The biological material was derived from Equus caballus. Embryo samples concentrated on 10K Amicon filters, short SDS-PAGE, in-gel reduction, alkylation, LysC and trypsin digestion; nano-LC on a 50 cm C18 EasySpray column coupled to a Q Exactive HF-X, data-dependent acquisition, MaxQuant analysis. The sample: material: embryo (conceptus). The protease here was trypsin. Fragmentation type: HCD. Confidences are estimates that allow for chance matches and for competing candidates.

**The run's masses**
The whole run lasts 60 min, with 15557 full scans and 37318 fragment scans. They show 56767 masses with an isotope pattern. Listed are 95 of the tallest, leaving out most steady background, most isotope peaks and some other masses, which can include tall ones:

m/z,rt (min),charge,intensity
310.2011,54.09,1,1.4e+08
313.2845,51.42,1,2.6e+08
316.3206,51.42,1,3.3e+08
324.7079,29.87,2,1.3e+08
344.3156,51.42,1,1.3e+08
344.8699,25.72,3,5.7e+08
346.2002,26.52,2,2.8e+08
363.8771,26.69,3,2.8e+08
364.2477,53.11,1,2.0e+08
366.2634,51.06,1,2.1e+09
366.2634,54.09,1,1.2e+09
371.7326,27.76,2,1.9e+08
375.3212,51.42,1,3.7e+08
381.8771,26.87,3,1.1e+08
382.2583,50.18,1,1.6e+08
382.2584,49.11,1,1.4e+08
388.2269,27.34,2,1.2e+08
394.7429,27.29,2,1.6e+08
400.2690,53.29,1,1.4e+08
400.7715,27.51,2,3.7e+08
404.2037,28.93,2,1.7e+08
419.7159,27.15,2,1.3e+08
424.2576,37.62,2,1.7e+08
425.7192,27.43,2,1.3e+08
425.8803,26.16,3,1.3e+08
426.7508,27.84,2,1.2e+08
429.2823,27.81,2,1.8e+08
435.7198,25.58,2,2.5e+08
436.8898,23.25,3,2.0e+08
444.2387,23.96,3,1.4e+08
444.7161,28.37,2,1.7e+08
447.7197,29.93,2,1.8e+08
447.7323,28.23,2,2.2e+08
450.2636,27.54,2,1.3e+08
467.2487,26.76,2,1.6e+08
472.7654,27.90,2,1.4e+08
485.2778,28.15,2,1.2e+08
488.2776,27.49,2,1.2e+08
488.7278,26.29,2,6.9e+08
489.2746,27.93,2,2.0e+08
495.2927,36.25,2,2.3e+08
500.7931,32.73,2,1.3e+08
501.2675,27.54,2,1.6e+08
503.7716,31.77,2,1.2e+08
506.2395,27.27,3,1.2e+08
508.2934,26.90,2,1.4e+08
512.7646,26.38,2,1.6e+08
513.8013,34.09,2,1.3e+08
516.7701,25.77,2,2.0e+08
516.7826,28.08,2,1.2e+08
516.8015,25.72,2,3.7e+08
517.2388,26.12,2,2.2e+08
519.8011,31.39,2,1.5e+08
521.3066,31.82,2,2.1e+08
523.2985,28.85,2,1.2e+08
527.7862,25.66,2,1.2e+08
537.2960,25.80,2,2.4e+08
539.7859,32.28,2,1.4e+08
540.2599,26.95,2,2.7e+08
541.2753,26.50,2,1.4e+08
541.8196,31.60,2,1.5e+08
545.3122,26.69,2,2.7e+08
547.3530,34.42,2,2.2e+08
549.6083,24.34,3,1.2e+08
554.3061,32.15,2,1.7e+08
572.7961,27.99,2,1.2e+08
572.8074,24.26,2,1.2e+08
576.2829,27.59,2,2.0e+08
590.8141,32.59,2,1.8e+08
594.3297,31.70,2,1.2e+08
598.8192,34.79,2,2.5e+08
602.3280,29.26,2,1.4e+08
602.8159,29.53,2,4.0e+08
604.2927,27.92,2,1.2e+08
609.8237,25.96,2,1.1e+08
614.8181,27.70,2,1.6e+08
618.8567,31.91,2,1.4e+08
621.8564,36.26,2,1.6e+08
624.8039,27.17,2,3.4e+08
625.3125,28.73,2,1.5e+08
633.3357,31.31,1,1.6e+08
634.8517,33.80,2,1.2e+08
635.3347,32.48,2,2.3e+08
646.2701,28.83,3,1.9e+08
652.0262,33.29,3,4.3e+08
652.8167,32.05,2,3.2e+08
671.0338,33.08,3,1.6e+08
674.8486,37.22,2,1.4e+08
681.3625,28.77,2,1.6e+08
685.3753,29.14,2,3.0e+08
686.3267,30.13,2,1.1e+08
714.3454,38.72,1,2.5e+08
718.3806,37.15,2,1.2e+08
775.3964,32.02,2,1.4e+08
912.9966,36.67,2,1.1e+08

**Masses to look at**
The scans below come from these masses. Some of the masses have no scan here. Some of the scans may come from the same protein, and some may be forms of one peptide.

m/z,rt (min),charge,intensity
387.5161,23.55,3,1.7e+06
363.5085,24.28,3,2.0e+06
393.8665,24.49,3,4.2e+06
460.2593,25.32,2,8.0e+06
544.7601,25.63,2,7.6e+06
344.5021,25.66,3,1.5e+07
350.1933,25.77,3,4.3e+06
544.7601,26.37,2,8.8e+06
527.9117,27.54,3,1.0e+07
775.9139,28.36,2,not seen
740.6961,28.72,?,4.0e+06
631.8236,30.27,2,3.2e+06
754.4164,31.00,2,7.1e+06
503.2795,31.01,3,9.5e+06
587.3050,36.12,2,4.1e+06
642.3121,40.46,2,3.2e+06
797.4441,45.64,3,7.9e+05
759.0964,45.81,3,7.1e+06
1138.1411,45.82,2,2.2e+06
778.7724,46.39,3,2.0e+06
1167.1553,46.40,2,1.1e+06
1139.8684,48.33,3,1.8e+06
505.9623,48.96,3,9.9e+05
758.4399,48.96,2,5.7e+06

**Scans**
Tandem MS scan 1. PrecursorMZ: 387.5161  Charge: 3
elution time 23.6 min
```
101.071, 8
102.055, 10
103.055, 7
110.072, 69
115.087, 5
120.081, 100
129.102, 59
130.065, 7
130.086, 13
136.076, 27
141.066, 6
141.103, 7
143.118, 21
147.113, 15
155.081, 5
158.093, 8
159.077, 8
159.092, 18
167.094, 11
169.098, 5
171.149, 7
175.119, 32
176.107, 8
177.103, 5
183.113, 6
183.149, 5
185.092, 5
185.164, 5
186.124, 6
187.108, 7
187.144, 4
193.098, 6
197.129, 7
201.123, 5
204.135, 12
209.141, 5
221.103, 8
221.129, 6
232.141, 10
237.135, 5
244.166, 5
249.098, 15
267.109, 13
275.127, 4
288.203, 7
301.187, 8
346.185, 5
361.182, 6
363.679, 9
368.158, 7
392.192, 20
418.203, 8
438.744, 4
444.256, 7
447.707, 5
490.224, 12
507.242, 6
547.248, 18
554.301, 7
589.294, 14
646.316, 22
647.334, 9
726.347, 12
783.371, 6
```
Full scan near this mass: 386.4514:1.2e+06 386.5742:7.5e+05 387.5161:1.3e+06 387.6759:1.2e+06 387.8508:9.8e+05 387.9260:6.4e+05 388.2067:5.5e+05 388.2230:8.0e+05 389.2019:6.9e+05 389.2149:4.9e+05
First choice: FTEHVE(cam)EGR (confidence 0.35); alternatively FTEHVEE(cam)GR (confidence 0.30); alternatively FTEH(cam)VEEGR (confidence 0.10)
Protein: Dimethylaniline monooxygenase [N-oxide-forming] (FMO1, A0A3Q2H2F7), if the peptide is right
Annotated peaks (top candidate): 102.06 [immonium E], 110.07 [immonium H], 120.08 [immonium F], 158.09 [y(1)-NH3], 175.12 [y(1)], 221.13 [a(2)], 232.14 [y(2)], 361.18 [y(3)], 368.16 [TEH internal], 392.19 [y(6)++], 447.71 [y(7)-H2O++], 507.24 [y(8)++], 547.25 [y(4)], 646.32 [y(5)], 783.37 [y(6)]

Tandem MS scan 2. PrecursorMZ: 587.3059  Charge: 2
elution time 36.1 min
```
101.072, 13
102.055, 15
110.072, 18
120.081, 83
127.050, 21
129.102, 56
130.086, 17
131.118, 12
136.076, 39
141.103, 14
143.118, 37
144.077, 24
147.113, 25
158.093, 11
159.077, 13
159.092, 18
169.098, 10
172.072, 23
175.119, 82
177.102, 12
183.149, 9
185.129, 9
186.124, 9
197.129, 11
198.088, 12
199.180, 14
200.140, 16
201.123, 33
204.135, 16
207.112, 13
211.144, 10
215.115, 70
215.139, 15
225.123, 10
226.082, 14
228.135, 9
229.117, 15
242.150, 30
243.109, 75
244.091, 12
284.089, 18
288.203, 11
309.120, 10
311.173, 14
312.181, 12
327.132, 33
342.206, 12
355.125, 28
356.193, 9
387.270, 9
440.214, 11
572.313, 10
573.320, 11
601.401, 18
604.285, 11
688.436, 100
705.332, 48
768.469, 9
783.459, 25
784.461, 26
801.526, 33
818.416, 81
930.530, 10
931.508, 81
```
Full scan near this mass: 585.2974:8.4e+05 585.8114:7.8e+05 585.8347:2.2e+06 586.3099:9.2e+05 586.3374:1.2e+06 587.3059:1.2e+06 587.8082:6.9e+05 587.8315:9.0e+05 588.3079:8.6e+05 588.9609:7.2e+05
First choice: (cam)-NAILTQWDR (confidence 0.85)
Protein: Dimethylaniline monooxygenase [N-oxide-forming] (FMO1, A0A3Q2H2F7)
Annotated peaks: 101.07 [immonium Q], 144.08 [a(1)], 158.09 [y(1)-NH3], 159.09 [immonium W], 172.07 [b(1)], 175.12 [y(1)], 215.12 [a(2)], 226.08 [b(2)-NH3], 243.11 [b(2)], 356.19 [b(3)], 604.29 [y(4)], 705.33 [y(5)], 818.42 [y(6)], 931.51 [y(7)]

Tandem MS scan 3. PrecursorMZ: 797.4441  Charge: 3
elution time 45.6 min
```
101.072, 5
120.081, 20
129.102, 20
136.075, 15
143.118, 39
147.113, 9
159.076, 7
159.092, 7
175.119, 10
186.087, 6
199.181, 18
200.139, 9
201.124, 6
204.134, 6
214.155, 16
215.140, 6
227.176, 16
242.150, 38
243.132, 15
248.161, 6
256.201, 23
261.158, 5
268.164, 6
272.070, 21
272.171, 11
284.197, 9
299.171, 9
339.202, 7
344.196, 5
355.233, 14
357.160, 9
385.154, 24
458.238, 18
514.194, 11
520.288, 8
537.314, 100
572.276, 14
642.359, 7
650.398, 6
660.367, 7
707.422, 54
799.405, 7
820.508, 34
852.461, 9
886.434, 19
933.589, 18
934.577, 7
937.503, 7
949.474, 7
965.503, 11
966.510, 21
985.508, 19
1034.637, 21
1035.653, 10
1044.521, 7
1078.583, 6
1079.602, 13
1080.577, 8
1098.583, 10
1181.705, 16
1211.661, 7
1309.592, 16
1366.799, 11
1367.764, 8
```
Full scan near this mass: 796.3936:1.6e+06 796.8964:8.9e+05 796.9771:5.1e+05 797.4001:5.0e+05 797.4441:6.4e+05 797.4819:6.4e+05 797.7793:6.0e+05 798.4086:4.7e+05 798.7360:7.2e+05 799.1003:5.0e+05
First choice: IALPDLAGAGNSVLLVSNLNPE(cam)R (confidence 0.40)
Protein: a variant or close relative of Polypyrimidine tract-binding protein 1 (PTBP1, A0A5F5PM08), if the peptide is right
Annotated peaks: 175.12 [y(1)], 458.24 [y(3)], 572.28 [y(4)], 799.41 [y(6)], 886.43 [y(7)], 985.51 [y(8)], 1080.58 [b(12)], 1098.58 [y(9)], 1211.66 [y(10)]

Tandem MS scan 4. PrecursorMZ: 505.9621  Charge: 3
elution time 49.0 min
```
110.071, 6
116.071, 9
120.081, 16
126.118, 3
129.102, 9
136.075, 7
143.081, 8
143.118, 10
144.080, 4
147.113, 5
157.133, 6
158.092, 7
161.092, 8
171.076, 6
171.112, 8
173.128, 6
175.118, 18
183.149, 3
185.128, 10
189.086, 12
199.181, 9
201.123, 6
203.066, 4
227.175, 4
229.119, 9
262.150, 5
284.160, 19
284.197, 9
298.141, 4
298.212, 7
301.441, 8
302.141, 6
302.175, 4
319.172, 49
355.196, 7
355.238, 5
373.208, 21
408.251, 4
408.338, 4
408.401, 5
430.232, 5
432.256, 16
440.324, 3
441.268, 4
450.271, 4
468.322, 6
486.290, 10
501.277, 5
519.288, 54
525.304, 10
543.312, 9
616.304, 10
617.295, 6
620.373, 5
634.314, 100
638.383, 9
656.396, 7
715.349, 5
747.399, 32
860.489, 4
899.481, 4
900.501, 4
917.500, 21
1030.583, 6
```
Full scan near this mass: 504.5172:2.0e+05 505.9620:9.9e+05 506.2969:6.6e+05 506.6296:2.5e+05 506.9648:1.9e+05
First choice: STLAIIGLIDSLGSR (confidence 0.99)
Protein: Dimethylaniline monooxygenase [N-oxide-forming] (FMO1, A0A3Q2H2F7)
Annotated peaks: 143.12 [IG-CO internal], 157.13 [LA-CO internal], 158.09 [y(1)-NH3], 161.09 [a(2)], 171.08 [b(2)-H2O], 171.11 [IG internal], 173.13 [SL-CO internal], 175.12 [y(1)], 185.13 [LA internal], 189.09 [b(2)], 199.18 [II-CO internal], 201.12 [SL internal], 203.07 [DS internal], 227.18 [II internal], 229.12 [ID internal], 262.15 [y(2)], 284.16 [b(3)-H2O], 284.20 [IIG internal], 298.21 [LAI internal], 302.14 [y(3)-NH3], 319.17 [y(3)], 355.20 [b(4)-H2O], 373.21 [b(4)], 432.26 [y(4)], 486.29 [b(5)], 501.28 [y(5)-H2O], 519.29 [y(5)], 616.30 [y(6)-H2O], 617.30 [y(6)-NH3], 634.31 [y(6)], 638.38 [b(7)-H2O], 656.40 [b(7)], 747.40 [y(7)], 860.49 [y(8)], 917.50 [y(9)], 1030.58 [y(10)]

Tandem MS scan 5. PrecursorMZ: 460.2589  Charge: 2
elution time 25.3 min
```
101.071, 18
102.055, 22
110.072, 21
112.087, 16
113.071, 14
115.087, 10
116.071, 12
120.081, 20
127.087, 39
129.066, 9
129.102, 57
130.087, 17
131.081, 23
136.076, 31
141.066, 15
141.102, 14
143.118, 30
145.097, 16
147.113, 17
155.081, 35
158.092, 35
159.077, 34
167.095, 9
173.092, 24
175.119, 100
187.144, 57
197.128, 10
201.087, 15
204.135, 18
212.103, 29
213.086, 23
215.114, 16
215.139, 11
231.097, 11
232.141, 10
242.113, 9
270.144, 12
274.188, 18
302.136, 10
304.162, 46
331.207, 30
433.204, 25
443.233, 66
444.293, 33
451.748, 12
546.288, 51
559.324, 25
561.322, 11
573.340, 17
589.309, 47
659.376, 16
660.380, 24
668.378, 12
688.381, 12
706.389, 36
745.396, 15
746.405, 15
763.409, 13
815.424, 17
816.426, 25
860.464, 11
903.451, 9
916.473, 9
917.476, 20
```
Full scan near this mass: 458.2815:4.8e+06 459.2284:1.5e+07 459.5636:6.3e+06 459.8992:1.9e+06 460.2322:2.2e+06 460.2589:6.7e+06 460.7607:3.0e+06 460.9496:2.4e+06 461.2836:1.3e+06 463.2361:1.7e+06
First choice: (cam)-RFVEVGR (confidence 0.65)
Protein: Large ribosomal subunit protein eL14 (RPL14, A0A3Q2I544), if the peptide is right
Annotated peaks: 102.06 [immonium E], 112.09 [immonium R-NH3], 120.08 [immonium F], 158.09 [y(1)-NH3], 175.12 [y(1)], 215.11 [y(2)-NH3], 232.14 [y(2)], 331.21 [y(3)], 451.75 [prec-NH3++], 559.32 [y(5)], 589.31 [b(4)], 660.38 [a(5)], 688.38 [b(5)], 706.39 [y(6)], 745.40 [b(6)]

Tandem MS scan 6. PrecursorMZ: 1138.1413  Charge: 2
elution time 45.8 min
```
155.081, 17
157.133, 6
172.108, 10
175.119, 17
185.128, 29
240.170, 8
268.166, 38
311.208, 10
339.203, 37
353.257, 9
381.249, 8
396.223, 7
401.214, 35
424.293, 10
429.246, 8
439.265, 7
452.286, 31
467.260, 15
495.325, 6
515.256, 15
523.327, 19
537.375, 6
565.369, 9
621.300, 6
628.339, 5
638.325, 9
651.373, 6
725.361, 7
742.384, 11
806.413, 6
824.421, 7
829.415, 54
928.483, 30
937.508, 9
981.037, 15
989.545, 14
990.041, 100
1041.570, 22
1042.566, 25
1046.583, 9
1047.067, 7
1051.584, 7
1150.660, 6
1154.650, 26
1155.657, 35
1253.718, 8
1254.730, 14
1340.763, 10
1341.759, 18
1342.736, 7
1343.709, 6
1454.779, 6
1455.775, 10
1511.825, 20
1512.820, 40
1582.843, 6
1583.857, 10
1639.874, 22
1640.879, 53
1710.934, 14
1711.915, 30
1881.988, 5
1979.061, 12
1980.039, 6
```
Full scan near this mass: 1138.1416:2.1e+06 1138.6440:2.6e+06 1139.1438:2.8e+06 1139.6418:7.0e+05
First choice: IALPGLAGAGNSVLLVSNLNPER (confidence 0.99)
Protein: Polypyrimidine tract-binding protein 1 (PTBP1, A0A5F5PM08)
Annotated peaks: 157.13 [a(2)], 175.12 [y(1)], 185.13 [b(2)], 268.17 [LPG internal], 339.20 [ALPG internal], 381.25 [LPGL internal], 396.22 [PGLAG internal], 401.21 [y(3)], 424.29 [a(5)], 452.29 [b(5)], 467.26 [PGLAGA internal], 515.26 [y(4)], 537.38 [a(6)], 565.37 [b(6)], 628.34 [y(5)], 725.36 [y(6)-NH3], 742.38 [y(6)], 829.42 [y(7)], 928.48 [y(8)], 989.55 [y(20)++], 1041.57 [y(9)], 1042.57 [y(9) M+1], 1154.65 [y(10)], 1155.66 [y(10) M+1], 1253.72 [y(11)], 1340.76 [y(12)], 1511.83 [y(14)], 1582.84 [y(15)], 1583.86 [y(15) M+1], 1639.87 [y(16)]

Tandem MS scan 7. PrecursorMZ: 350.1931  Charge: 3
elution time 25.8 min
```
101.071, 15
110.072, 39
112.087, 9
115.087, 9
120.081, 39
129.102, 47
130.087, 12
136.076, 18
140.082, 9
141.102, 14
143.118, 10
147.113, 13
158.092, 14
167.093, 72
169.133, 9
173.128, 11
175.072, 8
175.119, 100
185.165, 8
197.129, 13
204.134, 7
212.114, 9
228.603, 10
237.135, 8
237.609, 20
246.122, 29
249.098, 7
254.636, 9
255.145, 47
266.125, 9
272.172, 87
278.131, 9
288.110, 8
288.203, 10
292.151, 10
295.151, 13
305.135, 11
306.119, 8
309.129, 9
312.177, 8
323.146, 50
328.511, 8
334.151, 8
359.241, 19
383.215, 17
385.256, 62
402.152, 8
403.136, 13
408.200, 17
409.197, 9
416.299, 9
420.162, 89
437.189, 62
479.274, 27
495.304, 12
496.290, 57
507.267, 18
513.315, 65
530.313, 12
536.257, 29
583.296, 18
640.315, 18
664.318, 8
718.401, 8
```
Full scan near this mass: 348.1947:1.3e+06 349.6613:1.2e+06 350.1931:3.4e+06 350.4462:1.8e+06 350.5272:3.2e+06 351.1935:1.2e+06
First choice: (cam)-HQNVQLPR (confidence 0.45); alternatively H(cam)QNVQLPR (confidence 0.30)
Protein: Polypyrimidine tract-binding protein 1 (PTBP1, A0A5F5PM08), if the peptide is right
Annotated peaks (top candidate): 101.07 [immonium Q], 110.07 [immonium H], 112.09 [immonium R-NH3], 158.09 [y(1)-NH3], 167.09 [a(1)], 175.12 [y(1)], 255.15 [y(2)-NH3], 272.17 [y(2)], 295.15 [a(2)], 305.14 [b(2)-H2O], 306.12 [b(2)-NH3], 323.15 [b(2)], 385.26 [y(3)], 409.20 [a(3)], 420.16 [b(3)-NH3], 437.19 [b(3)], 495.30 [y(4)-H2O], 496.29 [y(4)-NH3], 513.32 [y(4)], 536.26 [b(4)], 664.32 [b(5)]

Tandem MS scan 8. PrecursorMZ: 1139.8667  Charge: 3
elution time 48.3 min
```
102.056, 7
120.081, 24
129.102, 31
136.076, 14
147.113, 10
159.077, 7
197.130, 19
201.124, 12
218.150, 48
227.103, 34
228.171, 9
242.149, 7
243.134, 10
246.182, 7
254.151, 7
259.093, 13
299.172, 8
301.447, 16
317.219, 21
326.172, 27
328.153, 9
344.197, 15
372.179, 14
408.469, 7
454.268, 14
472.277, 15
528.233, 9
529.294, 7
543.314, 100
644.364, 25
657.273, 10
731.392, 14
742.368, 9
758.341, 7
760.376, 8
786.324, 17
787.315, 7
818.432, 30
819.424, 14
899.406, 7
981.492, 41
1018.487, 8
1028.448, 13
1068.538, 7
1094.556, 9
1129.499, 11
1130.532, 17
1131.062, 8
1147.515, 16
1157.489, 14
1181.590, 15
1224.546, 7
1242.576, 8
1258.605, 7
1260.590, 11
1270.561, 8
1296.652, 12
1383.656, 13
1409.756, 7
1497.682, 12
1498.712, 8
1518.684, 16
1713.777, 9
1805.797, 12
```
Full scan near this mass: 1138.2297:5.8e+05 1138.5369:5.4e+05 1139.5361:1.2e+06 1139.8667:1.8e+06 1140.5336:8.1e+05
First choice: ITFPETAEEELEEIASENSDSIYSSTPEVKA as its M+2 isotope (confidence 0.98)
Protein: Serine-threonine kinase receptor-associated protein (STRAP, F6T5Q6)
Annotated peaks: 102.06 [immonium E], 120.08 [immonium F], 136.08 [immonium Y], 159.08 [AS internal], 197.13 [b(2)-H2O], 201.12 [y(2)-NH3], 218.15 [y(2)], 227.10 [PE internal], 228.17 [VK internal], 243.13 [EL internal], 259.09 [EE internal], 317.22 [y(3)], 326.17 [PEV internal], 344.20 [b(3)-H2O], 372.18 [EEL internal], 454.27 [PEVK internal], 528.23 [PETAE internal], 543.31 [y(5)], 644.36 [y(6)], 657.27 [PETAEE internal], 731.39 [y(7)], 742.37 [b(7)-H2O], 760.38 [b(7)], 818.43 [y(8)], 981.49 [y(9)], 1018.49 [b(9)], 1094.56 [y(10)], 1129.50 [b(10)-H2O], 1147.52 [b(10)], 1181.59 [y(11)], 1242.58 [b(11)-H2O], 1260.59 [b(11)], 1296.65 [y(12)], 1383.66 [y(13)], 1497.68 [y(14)], 1518.68 [b(13)], 1713.78 [y(16)]

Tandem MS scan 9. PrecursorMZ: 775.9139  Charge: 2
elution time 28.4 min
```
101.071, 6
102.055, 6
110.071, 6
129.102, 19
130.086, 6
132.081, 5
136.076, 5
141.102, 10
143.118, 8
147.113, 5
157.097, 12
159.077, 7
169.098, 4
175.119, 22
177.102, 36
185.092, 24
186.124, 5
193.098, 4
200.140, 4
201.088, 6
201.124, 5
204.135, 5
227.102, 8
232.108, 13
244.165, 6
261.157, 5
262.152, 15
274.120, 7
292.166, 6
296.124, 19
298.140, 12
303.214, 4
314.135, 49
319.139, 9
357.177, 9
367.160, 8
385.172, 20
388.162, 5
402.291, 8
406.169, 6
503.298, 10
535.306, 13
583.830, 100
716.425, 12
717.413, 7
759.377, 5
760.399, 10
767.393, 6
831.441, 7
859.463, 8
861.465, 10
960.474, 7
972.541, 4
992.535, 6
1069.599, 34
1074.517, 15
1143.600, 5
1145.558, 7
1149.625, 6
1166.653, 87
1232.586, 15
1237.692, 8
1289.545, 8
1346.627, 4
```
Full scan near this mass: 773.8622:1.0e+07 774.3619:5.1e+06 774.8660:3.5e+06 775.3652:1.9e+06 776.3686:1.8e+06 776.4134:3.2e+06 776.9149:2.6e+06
First choice: SPEAPPLVNEDVKR (confidence 0.99)
Protein: Dolichyl-diphosphooligosaccharide--protein glycosyltransferase subunit 1 (RPN1, A0A3Q2HGV6)
Annotated peaks: 102.06 [immonium E], 141.10 [AP-CO internal], 157.10 [a(2)], 169.10 [AP internal], 175.12 [y(1)], 185.09 [b(2)], 201.09 [EA internal], 227.10 [PE internal], 296.12 [b(3)-H2O], 298.14 [PEA internal], 303.21 [y(2)], 314.14 [b(3)], 357.18 [a(4)], 367.16 [b(4)-H2O], 385.17 [b(4)], 535.31 [y(9)++], 583.83 [y(10)++], 760.40 [y(6)], 767.39 [prec-NH3++], 859.46 [y(7)], 972.54 [y(8)], 1069.60 [y(9)], 1149.63 [y(10)-NH3], 1166.65 [y(10)], 1237.69 [y(11)]

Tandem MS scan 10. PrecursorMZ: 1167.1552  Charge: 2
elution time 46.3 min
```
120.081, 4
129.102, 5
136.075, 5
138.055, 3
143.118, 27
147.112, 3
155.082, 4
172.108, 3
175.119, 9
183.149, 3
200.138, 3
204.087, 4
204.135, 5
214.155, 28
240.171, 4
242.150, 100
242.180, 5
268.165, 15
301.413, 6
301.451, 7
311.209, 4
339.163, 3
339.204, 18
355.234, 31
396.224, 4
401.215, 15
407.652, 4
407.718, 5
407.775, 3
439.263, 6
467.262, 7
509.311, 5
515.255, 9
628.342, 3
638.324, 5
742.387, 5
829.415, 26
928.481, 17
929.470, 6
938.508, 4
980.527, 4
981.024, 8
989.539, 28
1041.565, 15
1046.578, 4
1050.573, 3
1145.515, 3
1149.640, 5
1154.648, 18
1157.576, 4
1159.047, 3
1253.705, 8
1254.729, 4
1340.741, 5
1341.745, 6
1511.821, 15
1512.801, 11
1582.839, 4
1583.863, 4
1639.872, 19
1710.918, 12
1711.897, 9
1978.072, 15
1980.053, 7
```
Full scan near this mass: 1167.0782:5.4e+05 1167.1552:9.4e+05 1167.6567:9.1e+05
First choice: IALPDLAGAGNSVLLVSNLNPER (confidence 0.90)
Protein: a variant or close relative of Polypyrimidine tract-binding protein 1 (PTBP1, A0A5F5PM08)
Annotated peaks: 175.12 [y(1)], 242.15 [LAG internal], 401.22 [y(3)], 515.26 [y(4)], 628.34 [y(5)], 742.39 [y(6)], 829.42 [y(7)], 928.48 [y(8)], 1041.57 [y(9)], 1154.65 [y(10)], 1253.71 [y(11)], 1340.74 [y(12)], 1341.75 [y(12) M+1], 1511.82 [y(14)], 1582.84 [y(15)], 1639.87 [y(16)], 1710.92 [y(17)]

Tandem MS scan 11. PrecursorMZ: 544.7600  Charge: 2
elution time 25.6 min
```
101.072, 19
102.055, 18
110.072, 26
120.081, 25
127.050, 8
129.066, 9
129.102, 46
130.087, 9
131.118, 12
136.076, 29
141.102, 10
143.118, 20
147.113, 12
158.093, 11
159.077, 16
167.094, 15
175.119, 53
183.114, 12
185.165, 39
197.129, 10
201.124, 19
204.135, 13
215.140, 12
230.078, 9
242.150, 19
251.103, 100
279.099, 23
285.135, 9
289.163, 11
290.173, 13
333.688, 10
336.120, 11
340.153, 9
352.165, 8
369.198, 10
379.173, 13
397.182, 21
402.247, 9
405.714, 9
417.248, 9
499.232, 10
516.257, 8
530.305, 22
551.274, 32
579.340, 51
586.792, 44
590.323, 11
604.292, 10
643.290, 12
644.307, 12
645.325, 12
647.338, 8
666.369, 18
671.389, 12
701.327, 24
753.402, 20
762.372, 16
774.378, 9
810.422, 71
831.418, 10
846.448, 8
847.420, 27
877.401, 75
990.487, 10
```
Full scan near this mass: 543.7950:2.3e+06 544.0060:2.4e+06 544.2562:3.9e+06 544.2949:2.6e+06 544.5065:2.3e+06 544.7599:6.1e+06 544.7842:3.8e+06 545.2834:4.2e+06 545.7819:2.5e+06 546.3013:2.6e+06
First choice: DYGSSPLH(cam)R (confidence 0.90)
Protein: Polypyrimidine tract-binding protein 1 (PTBP1, A0A5F5PM08)
Annotated peaks: 110.07 [immonium H], 136.08 [immonium Y], 158.09 [y(1)-NH3], 175.12 [y(1)], 251.10 [a(2)], 279.10 [b(2)], 290.17 [y(4)++], 333.69 [y(5)++], 336.12 [b(3)], 369.20 [y(2)], 405.71 [y(7)++], 579.34 [y(4)], 666.37 [y(5)], 753.40 [y(6)], 810.42 [y(7)]

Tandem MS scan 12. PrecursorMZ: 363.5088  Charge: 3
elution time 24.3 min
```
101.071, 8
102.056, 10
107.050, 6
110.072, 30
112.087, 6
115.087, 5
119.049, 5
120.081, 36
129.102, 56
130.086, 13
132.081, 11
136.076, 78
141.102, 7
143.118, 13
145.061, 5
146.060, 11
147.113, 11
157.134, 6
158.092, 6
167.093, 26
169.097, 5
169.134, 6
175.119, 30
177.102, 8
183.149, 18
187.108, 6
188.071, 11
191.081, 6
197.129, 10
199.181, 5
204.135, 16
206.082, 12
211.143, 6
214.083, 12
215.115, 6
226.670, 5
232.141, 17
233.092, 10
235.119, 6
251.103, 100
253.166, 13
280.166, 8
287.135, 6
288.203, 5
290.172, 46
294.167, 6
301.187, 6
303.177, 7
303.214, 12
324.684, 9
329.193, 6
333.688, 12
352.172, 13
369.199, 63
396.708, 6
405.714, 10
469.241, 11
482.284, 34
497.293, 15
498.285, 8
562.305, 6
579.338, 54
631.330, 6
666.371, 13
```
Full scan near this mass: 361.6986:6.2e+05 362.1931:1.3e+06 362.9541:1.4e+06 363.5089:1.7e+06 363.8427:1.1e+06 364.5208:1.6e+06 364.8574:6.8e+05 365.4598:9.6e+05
Same neutral mass as scan 11, in a different charge state. Shared peaks include that scan's y(1), y(2), y(4), y(4)++, y(5), y(5)++ and y(7)++.
First choice: DYGSSPLH(cam)R (confidence 0.75)
Protein: Polypyrimidine tract-binding protein 1 (PTBP1, A0A5F5PM08), if the peptide is right
Annotated peaks: 110.07 [immonium H], 112.09 [immonium R-NH3], 136.08 [immonium Y], 145.06 [GS internal], 158.09 [y(1)-NH3], 175.12 [y(1)], 183.15 [PL-CO internal], 211.14 [PL internal], 251.10 [a(2)], 290.17 [y(4)++], 324.68 [y(5)-H2O++], 333.69 [y(5)++], 352.17 [y(2)-NH3], 369.20 [y(2)], 396.71 [y(7)-H2O++], 405.71 [y(7)++], 482.28 [y(3)], 562.31 [y(4)-NH3], 579.34 [y(4)], 666.37 [y(5)]

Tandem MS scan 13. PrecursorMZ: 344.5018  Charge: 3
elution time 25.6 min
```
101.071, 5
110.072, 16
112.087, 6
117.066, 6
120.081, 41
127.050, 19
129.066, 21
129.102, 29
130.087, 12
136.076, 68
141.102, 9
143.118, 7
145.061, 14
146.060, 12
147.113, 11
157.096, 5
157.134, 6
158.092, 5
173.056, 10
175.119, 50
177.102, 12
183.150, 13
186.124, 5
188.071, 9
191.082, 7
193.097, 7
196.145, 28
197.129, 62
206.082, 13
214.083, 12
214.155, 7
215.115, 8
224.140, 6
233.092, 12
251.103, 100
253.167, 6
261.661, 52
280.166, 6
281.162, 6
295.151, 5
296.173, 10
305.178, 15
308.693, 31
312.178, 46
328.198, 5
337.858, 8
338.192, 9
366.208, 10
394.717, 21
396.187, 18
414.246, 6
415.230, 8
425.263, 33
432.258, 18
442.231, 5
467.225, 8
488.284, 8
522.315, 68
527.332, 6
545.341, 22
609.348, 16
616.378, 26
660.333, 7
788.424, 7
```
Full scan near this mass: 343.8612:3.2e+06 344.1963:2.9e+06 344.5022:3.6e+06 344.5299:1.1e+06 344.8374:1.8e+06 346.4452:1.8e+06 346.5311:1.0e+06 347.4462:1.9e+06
Relative to scan 11, this peptide measures about 57.02 Da lighter. Recurring here: that scan's y(1). Moved by the same mass, divided by the ion's charge: scan 11's y(2) to 312.18, y(4) to 522.32, y(4)++ to 261.66, y(5) to 609.35, y(5)++ to 305.18.
First choice: DYGSSPLHR (confidence 0.99)
Protein: Polypyrimidine tract-binding protein 1 (PTBP1, A0A5F5PM08)
Annotated peaks: 110.07 [immonium H], 112.09 [immonium R-NH3], 117.07 [GS-CO internal], 127.05 [GS-H2O internal], 136.08 [immonium Y], 145.06 [GS internal], 158.09 [y(1)-NH3], 175.12 [y(1)], 251.10 [a(2)], 261.66 [y(4)++], 295.15 [y(2)-NH3], 296.17 [y(5)-H2O++], 305.18 [y(5)++], 312.18 [y(2)], 425.26 [y(3)], 522.32 [y(4)], 609.35 [y(5)]
Probable second peptide in the scan: QIGDALREK/3 at m/z 343.86, with 147.11 [y(1)], 432.26 [y(3)], 545.34 [y(4)], 616.38 [y(5)], 788.42 [y(7)]

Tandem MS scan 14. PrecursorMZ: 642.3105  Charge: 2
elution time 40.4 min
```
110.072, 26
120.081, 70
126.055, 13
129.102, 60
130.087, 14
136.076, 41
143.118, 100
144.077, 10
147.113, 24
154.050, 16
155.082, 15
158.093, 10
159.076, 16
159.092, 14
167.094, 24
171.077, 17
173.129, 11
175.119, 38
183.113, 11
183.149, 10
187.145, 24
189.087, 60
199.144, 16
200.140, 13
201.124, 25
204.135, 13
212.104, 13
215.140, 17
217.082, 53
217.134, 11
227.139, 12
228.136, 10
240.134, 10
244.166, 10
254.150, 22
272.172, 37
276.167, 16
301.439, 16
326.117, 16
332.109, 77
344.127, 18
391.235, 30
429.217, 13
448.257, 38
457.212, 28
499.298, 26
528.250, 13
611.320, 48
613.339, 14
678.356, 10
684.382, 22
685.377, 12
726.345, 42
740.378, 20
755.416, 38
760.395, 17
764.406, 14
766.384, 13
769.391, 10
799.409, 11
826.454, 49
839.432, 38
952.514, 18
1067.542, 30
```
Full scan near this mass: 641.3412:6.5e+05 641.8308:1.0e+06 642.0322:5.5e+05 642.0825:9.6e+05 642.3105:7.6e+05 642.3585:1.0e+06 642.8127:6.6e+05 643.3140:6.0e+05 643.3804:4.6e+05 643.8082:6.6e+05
First choice: SEDLLDYGPFK (confidence 0.99)
Protein: Dolichyl-diphosphooligosaccharide--protein glycosyltransferase subunit 1 (RPN1, A0A3Q2HGV6)
Annotated peaks: 120.08 [immonium F], 129.10 [y(1)-H2O], 130.09 [y(1)-NH3], 136.08 [immonium Y], 147.11 [y(1)], 189.09 [a(2)], 217.08 [b(2)], 332.11 [b(3)], 391.24 [y(3)], 448.26 [y(4)], 611.32 [y(5)], 726.35 [y(6)], 839.43 [y(7)], 952.51 [y(8)], 1067.54 [y(9)]

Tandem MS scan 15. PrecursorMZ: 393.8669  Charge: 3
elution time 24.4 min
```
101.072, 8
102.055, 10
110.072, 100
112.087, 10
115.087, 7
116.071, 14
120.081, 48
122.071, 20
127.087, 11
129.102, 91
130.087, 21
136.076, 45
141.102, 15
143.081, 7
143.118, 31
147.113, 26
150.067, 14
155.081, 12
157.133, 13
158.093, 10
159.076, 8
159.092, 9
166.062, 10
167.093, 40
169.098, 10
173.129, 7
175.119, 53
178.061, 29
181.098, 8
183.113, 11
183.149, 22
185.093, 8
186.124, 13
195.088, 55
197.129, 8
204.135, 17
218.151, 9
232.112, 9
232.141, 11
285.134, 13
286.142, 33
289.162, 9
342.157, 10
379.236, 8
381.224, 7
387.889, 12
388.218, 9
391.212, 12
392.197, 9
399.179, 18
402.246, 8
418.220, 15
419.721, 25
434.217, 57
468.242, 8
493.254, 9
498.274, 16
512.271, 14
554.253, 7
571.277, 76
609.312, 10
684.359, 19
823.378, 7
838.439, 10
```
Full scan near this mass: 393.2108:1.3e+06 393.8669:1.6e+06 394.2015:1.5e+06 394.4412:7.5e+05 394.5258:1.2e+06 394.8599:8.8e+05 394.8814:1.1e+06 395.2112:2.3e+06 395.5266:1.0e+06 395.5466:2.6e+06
First choice: GHFGPIHC(cam)VR (confidence 0.99)
Protein: Serine-threonine kinase receptor-associated protein (STRAP, F6T5Q6)
Annotated peaks: 110.07 [immonium H], 112.09 [immonium R-NH3], 120.08 [immonium F], 127.09 [GP-CO internal], 155.08 [GP internal], 158.09 [y(1)-NH3], 167.09 [a(2)], 175.12 [y(1)], 195.09 [b(2)], 285.13 [HF internal], 286.14 [y(4)++], 342.16 [b(3)], 391.21 [y(6)++], 399.18 [b(4)], 419.72 [y(7)++], 434.22 [y(3)], 493.25 [y(8)++], 554.25 [y(4)-NH3], 571.28 [y(4)], 609.31 [b(6)], 684.36 [y(5)], 838.44 [y(7)]

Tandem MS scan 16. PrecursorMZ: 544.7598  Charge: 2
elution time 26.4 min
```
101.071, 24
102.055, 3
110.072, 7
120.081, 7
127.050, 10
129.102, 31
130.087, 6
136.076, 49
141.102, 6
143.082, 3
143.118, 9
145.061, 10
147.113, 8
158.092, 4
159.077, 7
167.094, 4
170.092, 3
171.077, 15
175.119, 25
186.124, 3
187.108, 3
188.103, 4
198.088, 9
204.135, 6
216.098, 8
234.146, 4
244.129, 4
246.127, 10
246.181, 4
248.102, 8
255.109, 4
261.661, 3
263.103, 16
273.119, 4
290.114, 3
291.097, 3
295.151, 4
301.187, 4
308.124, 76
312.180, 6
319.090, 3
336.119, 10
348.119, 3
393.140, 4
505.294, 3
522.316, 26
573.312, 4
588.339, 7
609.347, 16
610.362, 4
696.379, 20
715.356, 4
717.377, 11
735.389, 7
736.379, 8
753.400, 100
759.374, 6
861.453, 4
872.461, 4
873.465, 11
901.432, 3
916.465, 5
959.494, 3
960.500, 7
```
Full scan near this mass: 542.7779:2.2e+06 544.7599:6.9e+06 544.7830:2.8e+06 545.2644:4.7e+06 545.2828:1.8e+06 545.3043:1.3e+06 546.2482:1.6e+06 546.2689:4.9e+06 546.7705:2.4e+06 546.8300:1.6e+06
Against scan 13, the neutral mass is about 57.02 Da heavier. Shared peaks include that scan's y(1), y(2), y(4), y(4)++ and y(5).
First choice: D(cam)YGSSPLHR (confidence 0.50); alternatively (cam)-DYGSSPLHR (confidence 0.40)
Protein: Polypyrimidine tract-binding protein 1 (PTBP1, A0A5F5PM08)
Annotated peaks (top candidate): 110.07 [immonium H], 136.08 [immonium Y], 145.06 [a(1)], 158.09 [y(1)-NH3], 175.12 [y(1)], 261.66 [y(4)++], 295.15 [y(2)-NH3], 308.12 [a(2)], 312.18 [y(2)], 336.12 [b(2)], 393.14 [b(3)], 522.32 [y(4)], 609.35 [y(5)], 696.38 [y(6)], 735.39 [y(7)-H2O], 736.38 [y(7)-NH3], 753.40 [y(7)], 916.47 [y(8)]

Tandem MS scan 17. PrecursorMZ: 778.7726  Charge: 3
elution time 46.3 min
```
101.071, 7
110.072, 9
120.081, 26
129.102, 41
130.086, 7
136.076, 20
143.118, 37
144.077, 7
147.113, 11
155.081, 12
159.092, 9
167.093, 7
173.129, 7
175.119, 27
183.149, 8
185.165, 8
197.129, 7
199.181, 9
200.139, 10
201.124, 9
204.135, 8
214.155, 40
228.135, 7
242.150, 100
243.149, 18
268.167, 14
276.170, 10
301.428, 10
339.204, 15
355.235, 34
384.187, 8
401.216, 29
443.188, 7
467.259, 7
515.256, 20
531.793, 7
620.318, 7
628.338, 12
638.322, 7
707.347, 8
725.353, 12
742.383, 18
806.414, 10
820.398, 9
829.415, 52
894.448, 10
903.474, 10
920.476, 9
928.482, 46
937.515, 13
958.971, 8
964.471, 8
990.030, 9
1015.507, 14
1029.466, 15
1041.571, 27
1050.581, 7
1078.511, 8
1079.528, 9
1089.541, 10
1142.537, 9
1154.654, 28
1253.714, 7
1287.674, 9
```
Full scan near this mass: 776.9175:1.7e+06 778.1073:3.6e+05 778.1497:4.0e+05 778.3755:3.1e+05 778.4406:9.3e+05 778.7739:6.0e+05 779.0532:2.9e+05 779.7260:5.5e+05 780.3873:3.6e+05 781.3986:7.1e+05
First choice: IALPDLAGAGNSVLLVSNLNPER as its M+1 isotope (confidence 0.85)
Protein: a variant or close relative of Polypyrimidine tract-binding protein 1 (PTBP1, A0A5F5PM08)
Annotated peaks: 175.12 [y(1)], 242.15 [LAG internal], 384.19 [y(3)-NH3], 401.22 [y(3)], 515.26 [y(4)], 628.34 [y(5)], 725.35 [y(6)-NH3], 742.38 [y(6)], 829.42 [y(7)], 928.48 [y(8)], 1041.57 [y(9)], 1154.65 [y(10)], 1253.71 [y(11)]

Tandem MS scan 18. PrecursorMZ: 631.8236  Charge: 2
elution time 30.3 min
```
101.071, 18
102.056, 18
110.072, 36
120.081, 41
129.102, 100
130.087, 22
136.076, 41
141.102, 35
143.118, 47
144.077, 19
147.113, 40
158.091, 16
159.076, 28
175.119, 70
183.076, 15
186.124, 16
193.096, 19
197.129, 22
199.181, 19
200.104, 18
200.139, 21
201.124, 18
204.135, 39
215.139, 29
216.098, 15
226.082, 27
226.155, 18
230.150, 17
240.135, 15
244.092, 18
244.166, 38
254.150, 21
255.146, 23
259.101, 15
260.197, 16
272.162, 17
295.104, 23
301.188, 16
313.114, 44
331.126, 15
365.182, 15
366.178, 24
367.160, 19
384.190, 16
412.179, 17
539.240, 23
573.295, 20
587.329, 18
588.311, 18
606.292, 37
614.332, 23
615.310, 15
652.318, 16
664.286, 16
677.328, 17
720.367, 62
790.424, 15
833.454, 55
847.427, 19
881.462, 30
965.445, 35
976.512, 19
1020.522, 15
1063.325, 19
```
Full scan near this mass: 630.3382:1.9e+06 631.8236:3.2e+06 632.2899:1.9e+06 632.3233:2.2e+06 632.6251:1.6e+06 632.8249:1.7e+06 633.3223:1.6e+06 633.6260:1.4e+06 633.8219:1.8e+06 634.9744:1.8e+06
First choice: ENSVIFNNTPK (confidence 0.99)
Protein: Dimethylaniline monooxygenase [N-oxide-forming] (FMO1, A0A3Q2H2F7)
Annotated peaks: 102.06 [a(1)], 120.08 [immonium F], 129.10 [y(1)-H2O], 130.09 [y(1)-NH3], 147.11 [y(1)], 216.10 [a(2)], 226.08 [b(2)-H2O], 226.16 [y(2)-H2O], 244.09 [b(2)], 244.17 [y(2)], 313.11 [b(3)-H2O], 331.13 [b(3)], 412.18 [b(4)-H2O], 573.30 [y(5)], 720.37 [y(6)], 833.45 [y(7)]

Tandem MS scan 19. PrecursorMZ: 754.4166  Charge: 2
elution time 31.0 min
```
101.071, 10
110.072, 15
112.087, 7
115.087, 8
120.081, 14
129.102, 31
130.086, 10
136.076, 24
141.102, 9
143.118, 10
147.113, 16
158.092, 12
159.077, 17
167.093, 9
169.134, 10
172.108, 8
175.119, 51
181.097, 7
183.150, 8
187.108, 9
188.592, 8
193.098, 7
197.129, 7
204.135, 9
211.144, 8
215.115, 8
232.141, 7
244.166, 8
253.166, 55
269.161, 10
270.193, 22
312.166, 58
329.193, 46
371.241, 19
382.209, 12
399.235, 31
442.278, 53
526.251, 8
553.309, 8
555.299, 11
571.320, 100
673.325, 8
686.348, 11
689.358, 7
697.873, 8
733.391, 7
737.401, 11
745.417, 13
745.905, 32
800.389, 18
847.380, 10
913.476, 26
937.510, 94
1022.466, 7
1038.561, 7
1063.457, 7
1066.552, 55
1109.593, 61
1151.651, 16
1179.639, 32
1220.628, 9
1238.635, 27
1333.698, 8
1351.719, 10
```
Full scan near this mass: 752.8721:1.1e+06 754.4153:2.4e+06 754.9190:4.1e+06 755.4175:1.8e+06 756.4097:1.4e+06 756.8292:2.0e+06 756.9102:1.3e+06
First choice: LREPVLNDELPGR (confidence 0.99)
Protein: Dimethylaniline monooxygenase [N-oxide-forming] (FMO1, A0A3Q2H2F7)
Annotated peaks: 112.09 [immonium R-NH3], 158.09 [y(1)-NH3], 169.13 [PV-CO internal], 175.12 [y(1)], 183.15 [LP-CO internal], 197.13 [PV internal], 211.14 [LP internal], 215.12 [y(2)-NH3], 232.14 [y(2)], 253.17 [b(2)-NH3], 270.19 [b(2)], 312.17 [y(3)-NH3], 329.19 [y(3)], 371.24 [a(3)], 382.21 [b(3)-NH3], 399.24 [b(3)], 442.28 [y(4)], 553.31 [y(5)-H2O], 555.30 [y(10)++], 571.32 [y(5)], 686.35 [y(6)], 689.36 [y(12)-NH3++], 697.87 [y(12)++], 745.42 [prec-H2O++], 745.91 [prec-NH3++], 800.39 [y(7)], 913.48 [y(8)], 937.51 [b(8)], 1038.56 [a(9)], 1066.55 [b(9)], 1109.59 [y(10)], 1179.64 [b(10)], 1220.63 [y(11)-H2O], 1238.64 [y(11)]

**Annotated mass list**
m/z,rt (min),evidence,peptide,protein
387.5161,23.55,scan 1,FTEHVE(cam)EGR (only a guess),"FMO1, if the peptide is right"
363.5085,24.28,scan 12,DYGSSPLH(cam)R (uncertain),"PTBP1, if the peptide is right"
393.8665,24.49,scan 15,GHFGPIHC(cam)VR,STRAP
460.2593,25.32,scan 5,(cam)-RFVEVGR (uncertain),"RPL14, if the peptide is right"
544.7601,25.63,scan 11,DYGSSPLH(cam)R,PTBP1
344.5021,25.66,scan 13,DYGSSPLHR,PTBP1
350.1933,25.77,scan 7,(cam)-HQNVQLPR (only a guess),"PTBP1, if the peptide is right"
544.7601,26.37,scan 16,D(cam)YGSSPLHR (site uncertain),PTBP1
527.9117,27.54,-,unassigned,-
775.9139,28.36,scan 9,SPEAPPLVNEDVKR,RPN1
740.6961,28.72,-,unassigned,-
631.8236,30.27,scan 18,ENSVIFNNTPK,FMO1
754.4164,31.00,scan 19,LREPVLNDELPGR,FMO1
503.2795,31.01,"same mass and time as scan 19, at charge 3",LREPVLNDELPGR,FMO1
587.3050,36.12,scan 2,(cam)-NAILTQWDR,FMO1
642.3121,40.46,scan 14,SEDLLDYGPFK,RPN1
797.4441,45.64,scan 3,IALPDLAGAGNSVLLVSNLNPE(cam)R (only a guess),"a variant or close relative of PTBP1, if the peptide is right"
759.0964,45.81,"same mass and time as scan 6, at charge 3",IALPGLAGAGNSVLLVSNLNPER,PTBP1
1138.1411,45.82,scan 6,IALPGLAGAGNSVLLVSNLNPER,PTBP1
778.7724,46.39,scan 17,IALPDLAGAGNSVLLVSNLNPER as its M+1 isotope,a variant or close relative of PTBP1
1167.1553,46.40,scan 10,IALPDLAGAGNSVLLVSNLNPER,a variant or close relative of PTBP1
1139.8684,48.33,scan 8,ITFPETAEEELEEIASENSDSIYSSTPEVKA as its M+2 isotope,STRAP
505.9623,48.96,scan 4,STLAIIGLIDSLGSR,FMO1
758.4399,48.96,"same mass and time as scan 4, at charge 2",STLAIIGLIDSLGSR,FMO1

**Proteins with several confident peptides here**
- Scans 2, 4, 18 and 19: 4 peptides of Dimethylaniline monooxygenase [N-oxide-forming] (FMO1, A0A3Q2H2F7). These scans cover residues 279-291, 308-318, 364-378 and 486-494 of its 531 residues. Scan 1 may belong here too.
- Scans 6, 10, 11, 13, 16 and 17: 3 peptides of Polypyrimidine tract-binding protein 1 (PTBP1, A0A5F5PM08) or of its close relatives. Scans 3, 7 and 12 may belong here too.
- Scans 8 and 15: 2 peptides of Serine-threonine kinase receptor-associated protein (STRAP, F6T5Q6). These scans cover residues 263-272 and 320-350 of its 350 residues.
- Scans 9 and 14: 2 peptides of Dolichyl-diphosphooligosaccharide--protein glycosyltransferase subunit 1 (RPN1, A0A3Q2HGV6). These scans cover residues 27-40 and 196-206 of its 625 residues.